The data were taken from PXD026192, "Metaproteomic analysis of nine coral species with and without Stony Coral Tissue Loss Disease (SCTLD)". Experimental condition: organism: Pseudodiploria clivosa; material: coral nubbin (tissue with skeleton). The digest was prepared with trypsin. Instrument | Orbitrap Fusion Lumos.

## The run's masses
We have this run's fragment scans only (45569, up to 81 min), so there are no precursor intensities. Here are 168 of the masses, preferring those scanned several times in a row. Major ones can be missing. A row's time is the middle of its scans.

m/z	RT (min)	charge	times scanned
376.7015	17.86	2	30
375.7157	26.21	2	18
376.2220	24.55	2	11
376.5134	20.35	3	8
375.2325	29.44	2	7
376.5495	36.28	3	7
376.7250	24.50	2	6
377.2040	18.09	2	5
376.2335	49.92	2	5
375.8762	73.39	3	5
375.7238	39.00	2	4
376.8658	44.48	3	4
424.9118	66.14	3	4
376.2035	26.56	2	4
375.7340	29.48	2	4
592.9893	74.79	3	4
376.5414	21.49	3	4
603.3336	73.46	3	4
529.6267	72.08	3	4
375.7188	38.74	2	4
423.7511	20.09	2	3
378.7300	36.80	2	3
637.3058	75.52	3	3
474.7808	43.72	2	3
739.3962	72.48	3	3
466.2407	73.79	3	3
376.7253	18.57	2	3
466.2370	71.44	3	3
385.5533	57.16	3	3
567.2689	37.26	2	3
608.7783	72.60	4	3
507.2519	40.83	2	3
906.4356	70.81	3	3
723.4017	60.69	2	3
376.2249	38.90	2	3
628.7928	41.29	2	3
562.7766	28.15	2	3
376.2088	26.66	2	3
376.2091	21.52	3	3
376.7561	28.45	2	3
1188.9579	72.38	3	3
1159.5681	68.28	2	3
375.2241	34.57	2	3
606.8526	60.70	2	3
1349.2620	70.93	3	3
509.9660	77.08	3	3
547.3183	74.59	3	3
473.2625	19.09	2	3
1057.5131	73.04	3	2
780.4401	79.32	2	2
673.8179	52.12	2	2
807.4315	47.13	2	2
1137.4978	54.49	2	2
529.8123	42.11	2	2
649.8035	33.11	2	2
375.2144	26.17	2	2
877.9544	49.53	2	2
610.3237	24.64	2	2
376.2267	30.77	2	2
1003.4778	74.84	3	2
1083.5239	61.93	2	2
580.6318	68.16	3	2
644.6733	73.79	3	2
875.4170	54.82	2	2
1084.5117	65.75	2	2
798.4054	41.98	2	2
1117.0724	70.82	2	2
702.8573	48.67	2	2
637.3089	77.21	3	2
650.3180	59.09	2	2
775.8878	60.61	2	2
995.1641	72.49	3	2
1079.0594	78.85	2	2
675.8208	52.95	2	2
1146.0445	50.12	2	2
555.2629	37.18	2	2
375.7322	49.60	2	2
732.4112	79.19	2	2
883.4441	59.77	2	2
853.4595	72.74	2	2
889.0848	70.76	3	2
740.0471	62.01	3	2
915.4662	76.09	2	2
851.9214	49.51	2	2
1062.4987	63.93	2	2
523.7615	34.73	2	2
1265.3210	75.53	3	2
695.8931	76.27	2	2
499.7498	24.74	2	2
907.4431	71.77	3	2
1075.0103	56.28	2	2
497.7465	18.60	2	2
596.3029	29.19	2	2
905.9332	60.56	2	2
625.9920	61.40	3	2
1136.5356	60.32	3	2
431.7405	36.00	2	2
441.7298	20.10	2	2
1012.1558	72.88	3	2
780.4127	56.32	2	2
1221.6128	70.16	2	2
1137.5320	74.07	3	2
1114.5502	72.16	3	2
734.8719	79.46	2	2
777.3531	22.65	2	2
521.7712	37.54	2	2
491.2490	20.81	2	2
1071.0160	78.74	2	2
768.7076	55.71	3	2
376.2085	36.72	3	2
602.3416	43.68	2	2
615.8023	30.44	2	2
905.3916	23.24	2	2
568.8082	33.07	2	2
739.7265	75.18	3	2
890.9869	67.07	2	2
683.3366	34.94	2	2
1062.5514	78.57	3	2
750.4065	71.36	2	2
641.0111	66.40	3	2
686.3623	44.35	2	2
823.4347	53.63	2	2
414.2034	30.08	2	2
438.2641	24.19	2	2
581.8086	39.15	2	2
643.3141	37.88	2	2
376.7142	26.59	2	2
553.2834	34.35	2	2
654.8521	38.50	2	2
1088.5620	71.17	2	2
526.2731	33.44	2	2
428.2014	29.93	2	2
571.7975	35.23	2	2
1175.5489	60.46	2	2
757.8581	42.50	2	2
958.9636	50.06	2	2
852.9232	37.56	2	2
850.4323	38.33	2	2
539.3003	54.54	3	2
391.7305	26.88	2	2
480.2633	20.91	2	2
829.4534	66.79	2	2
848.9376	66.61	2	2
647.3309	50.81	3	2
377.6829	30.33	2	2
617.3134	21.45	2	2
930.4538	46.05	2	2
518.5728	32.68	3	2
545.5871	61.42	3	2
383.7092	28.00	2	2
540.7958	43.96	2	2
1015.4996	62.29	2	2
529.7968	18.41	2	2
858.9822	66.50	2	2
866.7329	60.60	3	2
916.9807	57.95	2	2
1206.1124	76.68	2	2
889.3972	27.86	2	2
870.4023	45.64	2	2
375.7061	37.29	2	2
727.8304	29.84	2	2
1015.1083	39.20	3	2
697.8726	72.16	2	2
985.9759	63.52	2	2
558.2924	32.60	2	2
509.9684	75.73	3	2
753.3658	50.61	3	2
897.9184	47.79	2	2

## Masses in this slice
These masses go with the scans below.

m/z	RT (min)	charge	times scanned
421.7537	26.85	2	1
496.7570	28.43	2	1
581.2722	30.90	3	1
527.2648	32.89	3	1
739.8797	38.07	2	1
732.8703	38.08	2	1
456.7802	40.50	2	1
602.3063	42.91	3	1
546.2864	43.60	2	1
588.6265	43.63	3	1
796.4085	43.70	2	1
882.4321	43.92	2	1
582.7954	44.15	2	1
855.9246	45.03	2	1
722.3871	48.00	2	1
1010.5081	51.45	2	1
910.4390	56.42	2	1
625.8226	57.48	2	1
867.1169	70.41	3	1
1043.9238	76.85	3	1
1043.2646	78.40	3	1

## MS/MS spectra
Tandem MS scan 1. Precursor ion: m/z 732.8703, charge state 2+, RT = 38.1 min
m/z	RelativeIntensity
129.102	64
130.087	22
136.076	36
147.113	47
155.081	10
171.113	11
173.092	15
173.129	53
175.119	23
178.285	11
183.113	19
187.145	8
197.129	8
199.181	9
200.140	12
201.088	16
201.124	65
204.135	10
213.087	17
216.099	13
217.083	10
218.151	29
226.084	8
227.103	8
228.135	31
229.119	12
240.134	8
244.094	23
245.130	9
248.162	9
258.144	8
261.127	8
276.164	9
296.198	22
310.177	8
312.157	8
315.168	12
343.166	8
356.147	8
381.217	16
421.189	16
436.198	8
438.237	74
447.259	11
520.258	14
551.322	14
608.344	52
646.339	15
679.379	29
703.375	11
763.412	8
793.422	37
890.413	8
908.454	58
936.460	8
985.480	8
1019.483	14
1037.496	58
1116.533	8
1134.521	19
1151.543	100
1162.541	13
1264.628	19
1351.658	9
Fragment annotation:
ion	m/z
y11	1151.543
y4	438.237
b2	201.124
y1-H2O	129.102
y9	908.454
y10	1037.496
a2	173.129
y6	608.344
y1	147.113
y8	793.422
Imm-Y	136.076
internal-IN	228.135
y7	679.379
y2	218.151
internal-NE	244.094
y1-NH3	130.087
b3-H2O	296.198
b2-H2O	183.113
y12	1264.628
y11-NH3	1134.521
y3	381.217
y5	551.322
y10-H2O	1019.483
internal-NE-CO	216.099
internal-SIN	315.168
y2-H2O	200.140
internal-GI	171.113
y13	1351.658
internal-NE-H2O	226.084
Suggested sequence: LSINEDNAGIGYAK (high)

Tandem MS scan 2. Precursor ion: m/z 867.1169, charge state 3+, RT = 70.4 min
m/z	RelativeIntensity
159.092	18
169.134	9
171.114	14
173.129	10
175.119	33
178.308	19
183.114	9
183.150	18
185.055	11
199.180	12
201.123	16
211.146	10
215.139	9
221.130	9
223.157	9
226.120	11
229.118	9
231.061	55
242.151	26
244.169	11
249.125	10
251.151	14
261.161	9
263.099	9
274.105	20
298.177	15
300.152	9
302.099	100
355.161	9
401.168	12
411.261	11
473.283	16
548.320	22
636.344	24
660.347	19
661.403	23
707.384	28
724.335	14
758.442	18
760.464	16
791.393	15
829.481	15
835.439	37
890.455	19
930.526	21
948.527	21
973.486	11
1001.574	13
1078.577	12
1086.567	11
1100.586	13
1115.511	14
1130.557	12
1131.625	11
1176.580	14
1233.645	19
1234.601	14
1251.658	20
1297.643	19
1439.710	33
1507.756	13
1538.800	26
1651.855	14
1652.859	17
Fragment annotation:
ion	m/z
b3	302.099
b2	231.061
y7	835.439
y1	175.119
y13	1439.710
y6	707.384
y14	1538.800
internal-LQ	242.151
y5	636.344
internal-PSLIHL	661.403
internal-PSLIH	548.320
y8	948.527
a3	274.105
y15 isotope	1652.859
internal-SL	201.123
y4	473.283
internal-PSL	298.177
internal-AV	171.114
internal-IH	251.151
y11-NH3	1234.601
y15	1651.855
b4	401.168
b19-H2O++	973.486
internal-PSLI	411.261
internal-SL-CO	173.129
internal-IH-CO	223.157
internal-SL-H2O	183.114
Suggested sequence: DDAVPSLIHLVSTSSELQAYAVQR (high)

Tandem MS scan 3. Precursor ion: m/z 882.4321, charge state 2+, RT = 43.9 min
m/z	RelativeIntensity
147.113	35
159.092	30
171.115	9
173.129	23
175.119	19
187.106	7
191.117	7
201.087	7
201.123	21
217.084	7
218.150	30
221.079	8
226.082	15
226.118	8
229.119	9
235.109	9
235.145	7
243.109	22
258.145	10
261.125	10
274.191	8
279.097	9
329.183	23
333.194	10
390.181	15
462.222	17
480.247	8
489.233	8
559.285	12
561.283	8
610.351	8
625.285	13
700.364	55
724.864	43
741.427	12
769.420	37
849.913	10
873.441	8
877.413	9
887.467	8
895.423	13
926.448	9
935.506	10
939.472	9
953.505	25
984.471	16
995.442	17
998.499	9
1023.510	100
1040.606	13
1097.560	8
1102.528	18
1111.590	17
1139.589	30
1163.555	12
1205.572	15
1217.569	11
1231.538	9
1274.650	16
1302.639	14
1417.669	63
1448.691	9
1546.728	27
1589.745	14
Fragment annotation:
ion	m/z
b12	1417.669
y12++	724.864
b7	769.420
y1	147.113
Imm-W	159.092
b10	1139.589
y2	218.150
b13	1546.728
b9	953.505
y3-H2O	329.183
a2	173.129
b2	201.123
y8	995.442
a10	1111.590
y4	462.222
a11	1274.650
y10	1205.572
b11	1302.639
y5	625.285
a7	741.427
b5	559.285
b9-H2O	935.506
y12	1448.691
internal-YD	279.097
internal-LD	229.119
parent-H2O++	873.441
b10-H2O++	561.283
internal-EA	201.087
Suggested sequence: SLDSRPLPSWYDEAK (high)

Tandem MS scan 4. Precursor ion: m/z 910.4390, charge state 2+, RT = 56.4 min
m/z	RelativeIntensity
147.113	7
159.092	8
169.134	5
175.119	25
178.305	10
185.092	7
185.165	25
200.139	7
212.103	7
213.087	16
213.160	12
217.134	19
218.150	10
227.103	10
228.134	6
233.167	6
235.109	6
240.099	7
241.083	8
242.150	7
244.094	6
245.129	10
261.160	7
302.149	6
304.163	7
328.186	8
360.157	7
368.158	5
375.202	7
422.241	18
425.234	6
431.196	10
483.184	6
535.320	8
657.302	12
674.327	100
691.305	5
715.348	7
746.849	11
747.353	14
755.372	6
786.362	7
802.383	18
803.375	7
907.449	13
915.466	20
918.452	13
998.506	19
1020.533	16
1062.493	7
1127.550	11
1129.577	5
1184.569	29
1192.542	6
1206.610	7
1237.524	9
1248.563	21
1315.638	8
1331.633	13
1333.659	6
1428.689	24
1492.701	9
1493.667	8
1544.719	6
Fragment annotation:
ion	m/z
y5	674.327
y10-CH4SO	1184.569
a2	185.165
y1	175.119
y12-CH4SO	1428.689
y10	1248.563
y7	915.466
y8-CH4SO	998.506
y6	802.383
y12++ isotope	747.353
y11-CH4SO	1331.633
b2	213.160
y5-NH3	657.302
y12++	746.849
y9-CH4SO	1127.550
internal-PFGE	431.196
y12	1492.701
b3	328.186
Imm-W	159.092
internal-DPF	360.157
y2	304.163
y8	1062.493
internal-PFG	302.149
b4	425.234
Suggested sequence: LVDPFGEM(ox)LQPSWER (high)

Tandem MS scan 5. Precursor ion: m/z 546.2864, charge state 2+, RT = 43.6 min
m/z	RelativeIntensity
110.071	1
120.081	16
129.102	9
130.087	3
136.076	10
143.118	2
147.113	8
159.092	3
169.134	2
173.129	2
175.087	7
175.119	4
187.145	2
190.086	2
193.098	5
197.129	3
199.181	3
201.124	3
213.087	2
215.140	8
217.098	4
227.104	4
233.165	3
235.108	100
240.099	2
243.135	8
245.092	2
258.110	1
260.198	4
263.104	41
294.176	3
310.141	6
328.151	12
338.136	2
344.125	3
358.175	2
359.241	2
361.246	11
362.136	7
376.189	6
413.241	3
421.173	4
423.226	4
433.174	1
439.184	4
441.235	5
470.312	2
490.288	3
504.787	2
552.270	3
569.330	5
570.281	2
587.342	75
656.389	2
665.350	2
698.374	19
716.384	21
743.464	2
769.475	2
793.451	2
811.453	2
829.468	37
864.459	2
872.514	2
Fragment annotation: no ion series assigned
Suggested sequence: no confident match

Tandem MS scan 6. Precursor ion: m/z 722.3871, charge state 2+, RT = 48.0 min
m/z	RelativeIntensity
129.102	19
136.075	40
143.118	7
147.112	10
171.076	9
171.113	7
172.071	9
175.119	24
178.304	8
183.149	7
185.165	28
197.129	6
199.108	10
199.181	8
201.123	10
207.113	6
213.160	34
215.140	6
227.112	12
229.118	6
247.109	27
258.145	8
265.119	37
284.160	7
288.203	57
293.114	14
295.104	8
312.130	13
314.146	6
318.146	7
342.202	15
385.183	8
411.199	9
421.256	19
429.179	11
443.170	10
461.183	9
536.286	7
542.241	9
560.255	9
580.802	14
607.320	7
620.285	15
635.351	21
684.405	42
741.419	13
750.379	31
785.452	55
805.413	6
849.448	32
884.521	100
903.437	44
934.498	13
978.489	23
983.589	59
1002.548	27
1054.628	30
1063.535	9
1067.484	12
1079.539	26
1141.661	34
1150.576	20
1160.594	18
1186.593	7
Fragment annotation:
ion	m/z
y8	884.521
y9	983.589
y2	288.203
y7	785.452
y6	684.405
y11	1141.661
y10	1054.628
y1	175.119
b6-H2O	443.170
b7	560.255
b6	461.183
b7-H2O	542.241
b3	172.071
internal-SAV	258.145
Suggested sequence: GGGMSAVVTPIADIR (high)

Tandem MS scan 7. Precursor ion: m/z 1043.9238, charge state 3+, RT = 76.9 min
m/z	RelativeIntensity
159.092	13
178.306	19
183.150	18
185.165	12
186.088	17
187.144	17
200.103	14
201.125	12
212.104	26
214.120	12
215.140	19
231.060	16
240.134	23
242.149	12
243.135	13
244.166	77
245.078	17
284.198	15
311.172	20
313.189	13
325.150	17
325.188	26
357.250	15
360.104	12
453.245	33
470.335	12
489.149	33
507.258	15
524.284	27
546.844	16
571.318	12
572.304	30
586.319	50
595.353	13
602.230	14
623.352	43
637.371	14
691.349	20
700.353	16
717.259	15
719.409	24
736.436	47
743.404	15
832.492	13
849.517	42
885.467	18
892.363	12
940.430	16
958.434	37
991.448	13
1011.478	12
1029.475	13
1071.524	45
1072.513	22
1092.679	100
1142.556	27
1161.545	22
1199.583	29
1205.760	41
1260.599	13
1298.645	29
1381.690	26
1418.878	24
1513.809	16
Fragment annotation:
ion	m/z
y10	1092.679
y2	244.166
b9	1071.524
internal-PNIQAV	623.352
y11	1205.760
b8	958.434
internal-PNIQ	453.245
b4	489.149
b12	1298.645
b11	1199.583
internal-PNIQA	524.284
b10	1142.556
internal-PN	212.104
internal-LPN	325.188
b13-H2O	1381.690
y14	1418.878
b13-H2O++	691.349
internal-TI	215.140
internal-TI-CO	187.144
internal-DE	245.078
internal-QG	186.088
b8-H2O	940.430
y10++	546.844
b2	231.060
b13++	700.353
b6	717.259
y3	357.250
internal-AVL	284.198
internal-AQ	200.103
b5	602.230
internal-IAQ	313.189
internal-EL	243.135
b3	360.104
internal-VT	201.125
y4	470.335
internal-GGV	214.120
internal-IQ	242.149
Suggested sequence: N(deam)DEELN(deam)KLLAGVTIAQGGVLPNIQAVLLPK (high)

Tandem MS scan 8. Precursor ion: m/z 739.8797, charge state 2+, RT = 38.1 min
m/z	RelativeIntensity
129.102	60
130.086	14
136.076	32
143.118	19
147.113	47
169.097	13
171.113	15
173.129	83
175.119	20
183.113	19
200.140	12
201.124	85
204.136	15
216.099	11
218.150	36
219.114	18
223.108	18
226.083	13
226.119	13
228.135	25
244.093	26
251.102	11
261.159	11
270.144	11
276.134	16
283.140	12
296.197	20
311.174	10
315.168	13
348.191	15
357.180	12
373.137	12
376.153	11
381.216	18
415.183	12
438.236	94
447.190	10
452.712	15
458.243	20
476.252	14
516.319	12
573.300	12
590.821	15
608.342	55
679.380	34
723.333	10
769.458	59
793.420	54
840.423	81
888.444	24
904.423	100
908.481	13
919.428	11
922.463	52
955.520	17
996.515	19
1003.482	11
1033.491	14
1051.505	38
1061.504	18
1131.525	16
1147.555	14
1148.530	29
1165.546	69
Fragment annotation: no ion series assigned
Suggested sequence: not identified

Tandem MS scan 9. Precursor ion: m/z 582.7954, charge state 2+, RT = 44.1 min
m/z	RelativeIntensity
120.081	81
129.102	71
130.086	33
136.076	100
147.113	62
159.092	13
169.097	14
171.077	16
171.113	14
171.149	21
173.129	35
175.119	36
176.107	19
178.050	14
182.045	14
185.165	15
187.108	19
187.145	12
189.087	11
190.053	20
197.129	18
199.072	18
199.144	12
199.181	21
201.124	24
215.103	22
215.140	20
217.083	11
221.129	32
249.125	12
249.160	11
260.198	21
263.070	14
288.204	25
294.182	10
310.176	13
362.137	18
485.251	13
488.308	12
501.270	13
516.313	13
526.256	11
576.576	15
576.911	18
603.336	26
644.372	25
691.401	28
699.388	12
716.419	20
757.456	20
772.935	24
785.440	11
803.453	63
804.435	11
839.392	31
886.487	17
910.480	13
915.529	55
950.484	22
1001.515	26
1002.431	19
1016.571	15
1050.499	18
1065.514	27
Fragment annotation:
ion	m/z
y1-H2O	129.102
y7	803.453
y1	147.113
y1-NH3	130.086
y9	1065.514
y5	603.336
y9-CH4SO	1001.515
y8	950.484
b2	215.103
y2	260.198
y6	716.419
a2	187.108
b3	362.137
y8-CH4SO	886.487
y6-NH3	699.388
y4	488.308
y7-H2O	785.440
Suggested sequence: VDM(ox)SLDDIIK (high)

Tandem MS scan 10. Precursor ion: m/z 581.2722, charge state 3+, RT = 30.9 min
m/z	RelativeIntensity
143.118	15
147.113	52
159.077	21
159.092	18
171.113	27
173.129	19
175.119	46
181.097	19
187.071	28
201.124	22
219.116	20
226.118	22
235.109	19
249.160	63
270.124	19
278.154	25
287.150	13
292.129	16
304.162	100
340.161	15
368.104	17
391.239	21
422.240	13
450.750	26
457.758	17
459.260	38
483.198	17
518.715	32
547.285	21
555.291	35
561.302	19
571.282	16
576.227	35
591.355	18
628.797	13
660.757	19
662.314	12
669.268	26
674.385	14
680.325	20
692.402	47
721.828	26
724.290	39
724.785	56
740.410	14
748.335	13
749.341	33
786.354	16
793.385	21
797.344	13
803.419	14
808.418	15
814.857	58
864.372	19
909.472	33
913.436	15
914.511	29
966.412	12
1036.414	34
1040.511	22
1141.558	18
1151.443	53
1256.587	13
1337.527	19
Fragment annotation:
ion	m/z
y14++	814.857
y1	147.113
y7	909.472
b2	171.113
y12++	721.828
y8	1040.511
y5	680.325
y9	1141.558
y9++	571.282
y13++	786.354
y6	808.418
a2	143.118
y10	1256.587
y10++	628.797
y3	422.240
y5-H2O	662.314
Suggested sequence: LGEGEN(deam)TMTKEEFQK (high)

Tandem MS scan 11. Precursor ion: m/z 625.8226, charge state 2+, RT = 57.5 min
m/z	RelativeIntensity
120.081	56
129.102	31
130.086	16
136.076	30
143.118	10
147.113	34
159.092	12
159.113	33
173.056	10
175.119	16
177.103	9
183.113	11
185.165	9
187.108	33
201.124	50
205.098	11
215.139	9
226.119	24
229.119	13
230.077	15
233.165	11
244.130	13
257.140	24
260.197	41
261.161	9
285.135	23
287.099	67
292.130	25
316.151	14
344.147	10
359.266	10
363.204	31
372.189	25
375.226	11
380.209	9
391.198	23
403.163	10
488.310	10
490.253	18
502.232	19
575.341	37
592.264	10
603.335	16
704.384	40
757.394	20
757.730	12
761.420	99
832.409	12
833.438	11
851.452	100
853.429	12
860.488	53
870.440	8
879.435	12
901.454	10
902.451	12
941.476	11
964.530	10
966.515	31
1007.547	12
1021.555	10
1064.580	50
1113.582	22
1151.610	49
Fragment annotation:
ion	m/z
y7	851.452
b4	287.099
Imm-F	120.081
y2	260.197
y6	704.384
y1	147.113
y1-H2O	129.102
y4	490.253
y1-NH3	130.086
y5	603.335
b3	230.077
y3	375.226
y7-H2O	833.438
y9	1021.555
y8	964.530
internal-LN(deam)D	344.147
b2	173.056
Suggested sequence: DGGGIFTLN(deam)DLK (high)

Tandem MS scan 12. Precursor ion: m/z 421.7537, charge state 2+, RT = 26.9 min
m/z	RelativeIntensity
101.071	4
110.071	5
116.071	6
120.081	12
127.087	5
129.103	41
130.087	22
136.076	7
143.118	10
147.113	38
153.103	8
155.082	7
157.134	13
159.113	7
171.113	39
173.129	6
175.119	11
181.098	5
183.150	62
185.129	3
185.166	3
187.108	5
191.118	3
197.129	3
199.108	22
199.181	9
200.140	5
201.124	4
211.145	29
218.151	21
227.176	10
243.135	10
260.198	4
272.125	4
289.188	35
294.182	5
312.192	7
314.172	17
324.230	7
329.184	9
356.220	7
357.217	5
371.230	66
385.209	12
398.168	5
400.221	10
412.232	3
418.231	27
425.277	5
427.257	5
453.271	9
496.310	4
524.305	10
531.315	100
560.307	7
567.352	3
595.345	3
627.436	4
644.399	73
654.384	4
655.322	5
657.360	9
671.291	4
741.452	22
Fragment annotation:
ion	m/z
y5	531.315
y6	644.399
y7++	371.230
internal-PI-CO	183.150
y1-H2O	129.103
a2	171.113
y1	147.113
y3	289.188
internal-PI	211.145
y4	418.231
y7	741.452
b2	199.108
y1-NH3	130.087
y2	218.151
internal-LEA	314.172
internal-LEAA	385.209
internal-IL	227.176
y4-H2O	400.221
internal-LE	243.135
internal-PILE	453.271
internal-IL-CO	199.181
internal-ILE	356.220
internal-PIL	324.230
b3	312.192
internal-ILEA	427.257
b4	425.277
b3-H2O	294.182
b2-H2O	181.098
y2-H2O	200.140
y2-NH3	201.124
internal-EAA	272.125
internal-PILEAA	595.345
Suggested sequence: TPILEAAK (high)

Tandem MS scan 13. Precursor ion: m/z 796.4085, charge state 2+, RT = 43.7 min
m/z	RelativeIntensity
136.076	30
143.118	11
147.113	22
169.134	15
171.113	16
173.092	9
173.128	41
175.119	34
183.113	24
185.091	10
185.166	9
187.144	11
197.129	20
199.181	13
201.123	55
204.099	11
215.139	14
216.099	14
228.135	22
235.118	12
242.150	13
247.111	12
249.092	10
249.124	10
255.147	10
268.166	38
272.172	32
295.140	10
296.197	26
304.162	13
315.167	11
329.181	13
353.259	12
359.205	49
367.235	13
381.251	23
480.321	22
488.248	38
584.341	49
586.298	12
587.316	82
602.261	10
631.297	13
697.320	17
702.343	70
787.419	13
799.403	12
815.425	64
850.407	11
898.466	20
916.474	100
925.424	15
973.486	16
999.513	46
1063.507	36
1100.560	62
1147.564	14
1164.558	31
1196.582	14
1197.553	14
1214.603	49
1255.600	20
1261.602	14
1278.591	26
Fragment annotation:
ion	m/z
y8	916.474
y5	587.316
y6	702.343
y7	815.425
y10-CH4SO	1100.560
b2	201.123
y3	359.205
y11-CH4SO	1214.603
y9-CH4SO	999.513
a2	173.128
y4	488.248
y9	1063.507
y1	175.119
y2	272.172
y10	1164.558
b3-H2O	296.197
y11	1278.591
b2-H2O	183.113
internal-LN	228.135
internal-TL-H2O	197.129
y8-H2O	898.466
internal-TL	215.139
internal-NT	216.099
internal-LNT	329.181
y11-NH3++	631.297
internal-TL-CO	187.144
internal-SLN	315.167
internal-TM(ox)	249.092
y2-NH3	255.147
internal-SP	185.091
Suggested sequence: ISLNTM(ox)TLN(deam)VESPR (high)

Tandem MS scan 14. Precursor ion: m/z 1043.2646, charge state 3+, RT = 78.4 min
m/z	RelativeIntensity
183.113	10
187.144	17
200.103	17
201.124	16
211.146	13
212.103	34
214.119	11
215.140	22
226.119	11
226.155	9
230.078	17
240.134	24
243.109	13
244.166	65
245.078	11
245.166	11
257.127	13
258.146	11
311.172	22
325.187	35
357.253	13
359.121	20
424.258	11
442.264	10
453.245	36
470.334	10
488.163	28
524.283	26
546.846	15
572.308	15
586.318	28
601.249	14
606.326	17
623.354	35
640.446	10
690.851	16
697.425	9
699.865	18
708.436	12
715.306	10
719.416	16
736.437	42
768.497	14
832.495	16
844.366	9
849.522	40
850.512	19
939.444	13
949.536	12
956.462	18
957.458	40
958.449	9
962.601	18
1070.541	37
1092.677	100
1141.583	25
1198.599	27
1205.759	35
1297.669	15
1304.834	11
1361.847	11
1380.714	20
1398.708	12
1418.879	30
Against scan 7, the neutral mass is about 1.98 Da lighter. Shared peaks include that scan's y2, y3, y4, y10, y10++, y11 and y14. Moved by the same mass: that scan's b8 to 956.462.
Fragment annotation:
ion	m/z
y10	1092.677
y2	244.166
internal-PNIQ	453.245
y11	1205.759
internal-PNIQAV	623.354
internal-LPN	325.187
y14	1418.879
b4	488.163
internal-PNIQA	524.283
internal-GVT-H2O	240.134
b13-NH3	1380.714
b3	359.121
b8	956.462
b2	230.078
b13-NH3++	690.851
y10++	546.846
y7	768.497
b5	601.249
internal-QGG	243.109
internal-AQG	257.127
b8-NH3	939.444
y3	357.253
y12	1304.834
internal-VLPN	424.258
y13	1361.847
internal-GVT	258.146
internal-GGV	214.119
y4	470.334
y6	640.446
y2-H2O	226.155
Suggested sequence: NDEELNKLLAGVTIAQGGVLPNIQAVLLPK (high)

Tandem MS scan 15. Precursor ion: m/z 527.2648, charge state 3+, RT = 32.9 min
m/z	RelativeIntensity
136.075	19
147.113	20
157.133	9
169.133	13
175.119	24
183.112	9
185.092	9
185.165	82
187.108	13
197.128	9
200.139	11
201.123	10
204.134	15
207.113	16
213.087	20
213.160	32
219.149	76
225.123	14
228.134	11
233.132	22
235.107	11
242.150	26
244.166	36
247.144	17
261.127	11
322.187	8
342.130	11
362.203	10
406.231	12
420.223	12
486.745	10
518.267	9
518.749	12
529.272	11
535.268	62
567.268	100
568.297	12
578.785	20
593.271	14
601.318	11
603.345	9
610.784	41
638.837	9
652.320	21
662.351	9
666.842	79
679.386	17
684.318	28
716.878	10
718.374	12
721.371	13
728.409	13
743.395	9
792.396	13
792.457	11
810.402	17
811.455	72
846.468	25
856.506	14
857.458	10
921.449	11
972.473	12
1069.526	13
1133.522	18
Fragment annotation:
ion	m/z
y10++	567.268
a2	185.165
y11++	610.784
b2	213.160
y12++	684.318
y1	175.119
y10	1133.522
y5	593.271
y7	792.396
y6	721.371
y8	921.449
internal-PDE	342.130
Suggested sequence: IVFSPDEAKEMASR (high)

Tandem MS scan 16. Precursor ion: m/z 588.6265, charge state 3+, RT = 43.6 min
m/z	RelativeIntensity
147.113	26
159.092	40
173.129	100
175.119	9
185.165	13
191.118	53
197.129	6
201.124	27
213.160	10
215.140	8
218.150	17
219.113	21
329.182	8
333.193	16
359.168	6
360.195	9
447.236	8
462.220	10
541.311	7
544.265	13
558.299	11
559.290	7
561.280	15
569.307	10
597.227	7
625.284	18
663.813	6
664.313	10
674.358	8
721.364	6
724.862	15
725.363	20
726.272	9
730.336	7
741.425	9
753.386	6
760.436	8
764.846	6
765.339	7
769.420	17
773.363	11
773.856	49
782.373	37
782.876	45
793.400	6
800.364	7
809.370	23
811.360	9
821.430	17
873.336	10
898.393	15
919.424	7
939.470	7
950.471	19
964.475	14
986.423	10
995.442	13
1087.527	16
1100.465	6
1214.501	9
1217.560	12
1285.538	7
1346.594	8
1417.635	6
The same neutral mass as scan 3, in a different charge state and at about the same time. Shared peaks include scan 3's b5, b7, y1, y2, y4, y5, y8 and y12++.
Fragment annotation:
ion	m/z
a2	173.129
b13++	773.856
y13++ isotope	782.876
Imm-W	159.092
y13++	782.373
b2	201.124
y1	147.113
b14++	809.370
y12++ isotope	725.363
y5	625.284
b7	769.420
y2	218.150
y12++	724.862
y7	898.393
y8	995.442
y13-H2O++	773.363
y4	462.220
y6	811.360
a7	741.425
y3-H2O	329.182
b13-NH3++	765.339
b5	559.290
internal-DSR	359.168
b13-H2O++	764.846
Suggested sequence: SLDSRPLPSWYDEAK (high)

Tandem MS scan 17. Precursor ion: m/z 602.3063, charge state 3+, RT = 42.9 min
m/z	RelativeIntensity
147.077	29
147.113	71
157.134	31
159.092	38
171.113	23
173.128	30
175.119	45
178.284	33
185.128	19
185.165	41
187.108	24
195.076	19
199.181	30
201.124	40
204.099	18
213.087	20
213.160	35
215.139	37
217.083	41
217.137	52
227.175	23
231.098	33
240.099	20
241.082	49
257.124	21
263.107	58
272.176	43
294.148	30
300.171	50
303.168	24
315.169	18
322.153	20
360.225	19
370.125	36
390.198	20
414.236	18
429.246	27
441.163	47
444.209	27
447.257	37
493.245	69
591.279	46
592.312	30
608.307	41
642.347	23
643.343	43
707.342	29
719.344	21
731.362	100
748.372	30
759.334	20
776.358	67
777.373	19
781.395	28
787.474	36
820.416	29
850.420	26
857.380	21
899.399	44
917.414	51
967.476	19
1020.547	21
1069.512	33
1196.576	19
Fragment annotation:
ion	m/z
y1	147.113
y4	493.245
b2-H2O	241.082
b4-H2O	441.163
y6-CH4SO	643.343
b3-H2O	370.125
a2	231.098
y2	294.148
y5	592.312
y7	820.416
y6	707.342
y4-CH4SO	429.246
b9-H2O	967.476
b11-NH3	1196.576
internal-KLDG	414.236
Suggested sequence: EEEAIKLDGLN(deam)VAQM(ox)K (fairly high)

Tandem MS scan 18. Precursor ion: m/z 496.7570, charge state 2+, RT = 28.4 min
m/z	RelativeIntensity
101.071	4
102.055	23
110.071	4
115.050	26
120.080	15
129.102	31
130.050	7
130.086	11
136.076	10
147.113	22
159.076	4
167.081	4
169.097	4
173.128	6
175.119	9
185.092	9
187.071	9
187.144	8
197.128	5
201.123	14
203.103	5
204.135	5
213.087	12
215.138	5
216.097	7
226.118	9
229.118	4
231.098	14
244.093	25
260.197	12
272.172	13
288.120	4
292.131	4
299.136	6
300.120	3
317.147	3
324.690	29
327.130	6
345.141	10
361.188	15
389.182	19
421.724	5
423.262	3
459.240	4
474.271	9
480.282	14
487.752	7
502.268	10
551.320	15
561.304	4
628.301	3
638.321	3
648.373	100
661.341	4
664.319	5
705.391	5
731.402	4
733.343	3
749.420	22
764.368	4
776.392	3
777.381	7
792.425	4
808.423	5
Fragment annotation: no ion series assigned
Suggested sequence: no confident match

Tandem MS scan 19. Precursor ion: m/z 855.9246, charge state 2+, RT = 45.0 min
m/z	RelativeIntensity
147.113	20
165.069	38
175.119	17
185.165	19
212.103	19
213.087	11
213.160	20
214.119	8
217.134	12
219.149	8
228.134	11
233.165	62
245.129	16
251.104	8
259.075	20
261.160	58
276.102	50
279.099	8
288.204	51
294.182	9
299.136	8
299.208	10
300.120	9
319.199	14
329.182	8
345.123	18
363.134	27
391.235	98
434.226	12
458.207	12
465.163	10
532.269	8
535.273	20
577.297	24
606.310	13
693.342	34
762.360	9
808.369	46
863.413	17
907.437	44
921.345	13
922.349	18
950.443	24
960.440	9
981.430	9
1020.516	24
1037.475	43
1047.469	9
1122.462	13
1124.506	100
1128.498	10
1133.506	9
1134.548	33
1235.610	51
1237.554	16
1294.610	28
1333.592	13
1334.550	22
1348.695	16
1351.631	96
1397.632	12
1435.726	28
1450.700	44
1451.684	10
Fragment annotation:
ion	m/z
y12	1235.610
y8	808.369
y9	907.437
y7	693.342
y10	1020.516
y5	535.273
y1	147.113
y13	1348.695
y3	319.199
y6	606.310
y4	434.226
internal-LTN	329.182
Suggested sequence: MQ(deam)TLTNLVDSATDTAK with an M+1 precursor (low) or MQTLTNLVDSATDTAK with an M+2 precursor (low)
Either deamidation, or the instrument picked a heavier isotope.

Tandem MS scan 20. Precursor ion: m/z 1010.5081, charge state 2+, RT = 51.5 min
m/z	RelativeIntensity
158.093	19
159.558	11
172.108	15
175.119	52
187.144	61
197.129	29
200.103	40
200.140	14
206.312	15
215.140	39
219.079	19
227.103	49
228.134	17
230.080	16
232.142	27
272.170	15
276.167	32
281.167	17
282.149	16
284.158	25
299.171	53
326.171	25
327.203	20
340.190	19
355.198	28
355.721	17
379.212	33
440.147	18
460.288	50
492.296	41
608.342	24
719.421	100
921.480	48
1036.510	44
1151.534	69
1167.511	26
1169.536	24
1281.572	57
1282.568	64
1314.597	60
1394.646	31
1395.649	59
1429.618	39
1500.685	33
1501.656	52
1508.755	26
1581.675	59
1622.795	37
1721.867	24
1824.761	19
Fragment annotation:
ion	m/z
y11 isotope	1282.568
y11	1281.572
b3	299.171
y1	175.119
y4	460.288
b2	200.103
y2	276.167
y12	1394.646
b6-H2O	608.342
y1-NH3	158.093
a2	172.108
Suggested sequence: QAVVN(deam)LINYQDDADLATR (low) or QAVVNLIN(deam)YQDDADLATR (very low) or QAVVNLINYQDDADLATR with an M+1 precursor (very low)

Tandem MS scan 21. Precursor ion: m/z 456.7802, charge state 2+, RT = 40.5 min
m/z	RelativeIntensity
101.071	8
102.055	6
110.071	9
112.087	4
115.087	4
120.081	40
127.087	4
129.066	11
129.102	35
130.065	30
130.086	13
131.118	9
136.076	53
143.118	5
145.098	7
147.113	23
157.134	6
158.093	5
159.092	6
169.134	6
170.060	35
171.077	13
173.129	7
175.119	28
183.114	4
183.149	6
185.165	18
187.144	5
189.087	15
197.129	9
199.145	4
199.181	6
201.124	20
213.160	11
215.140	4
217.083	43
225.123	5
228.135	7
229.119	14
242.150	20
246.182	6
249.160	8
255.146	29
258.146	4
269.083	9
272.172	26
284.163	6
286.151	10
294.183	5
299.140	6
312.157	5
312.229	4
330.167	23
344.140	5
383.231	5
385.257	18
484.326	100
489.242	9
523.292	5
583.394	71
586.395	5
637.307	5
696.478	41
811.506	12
Fragment annotation:
ion	m/z
y4	484.326
y5	583.394
b2	217.083
y6	696.478
y2-NH3	255.146
y1	175.119
y2	272.172
b3	330.167
internal-DI-CO	201.124
y3	385.257
internal-IV-CO	185.165
a2	189.087
internal-DI	229.119
y7	811.506
internal-IV	213.160
y1-NH3	158.093
b3-H2O	312.157
internal-VV	199.145
Imm-R-NH3	112.087
internal-IVV	312.229
Suggested sequence: TDIVVIPR (high)

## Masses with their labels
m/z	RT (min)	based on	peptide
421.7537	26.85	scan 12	TPILEAAK
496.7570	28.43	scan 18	unassigned
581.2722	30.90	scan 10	LGEGEN(deam)TMTKEEFQK
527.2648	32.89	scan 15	IVFSPDEAKEMASR
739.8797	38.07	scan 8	unassigned
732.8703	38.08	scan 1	LSINEDNAGIGYAK
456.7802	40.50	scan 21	TDIVVIPR
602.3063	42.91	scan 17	EEEAIKLDGLN(deam)VAQM(ox)K
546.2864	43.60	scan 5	unassigned
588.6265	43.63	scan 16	SLDSRPLPSWYDEAK
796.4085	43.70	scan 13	ISLNTM(ox)TLN(deam)VESPR
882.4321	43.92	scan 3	SLDSRPLPSWYDEAK
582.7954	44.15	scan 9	VDM(ox)SLDDIIK
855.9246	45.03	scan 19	MQ(deam)TLTNLVDSATDTAK with an M+1 precursor (uncertain)
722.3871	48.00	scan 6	GGGMSAVVTPIADIR
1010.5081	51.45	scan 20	QAVVN(deam)LINYQDDADLATR (modification uncertain)
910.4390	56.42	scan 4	LVDPFGEM(ox)LQPSWER
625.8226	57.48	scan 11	DGGGIFTLN(deam)DLK
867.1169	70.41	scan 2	DDAVPSLIHLVSTSSELQAYAVQR
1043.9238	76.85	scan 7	N(deam)DEELN(deam)KLLAGVTIAQGGVLPNIQAVLLPK
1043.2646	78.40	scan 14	NDEELNKLLAGVTIAQGGVLPNIQAVLLPK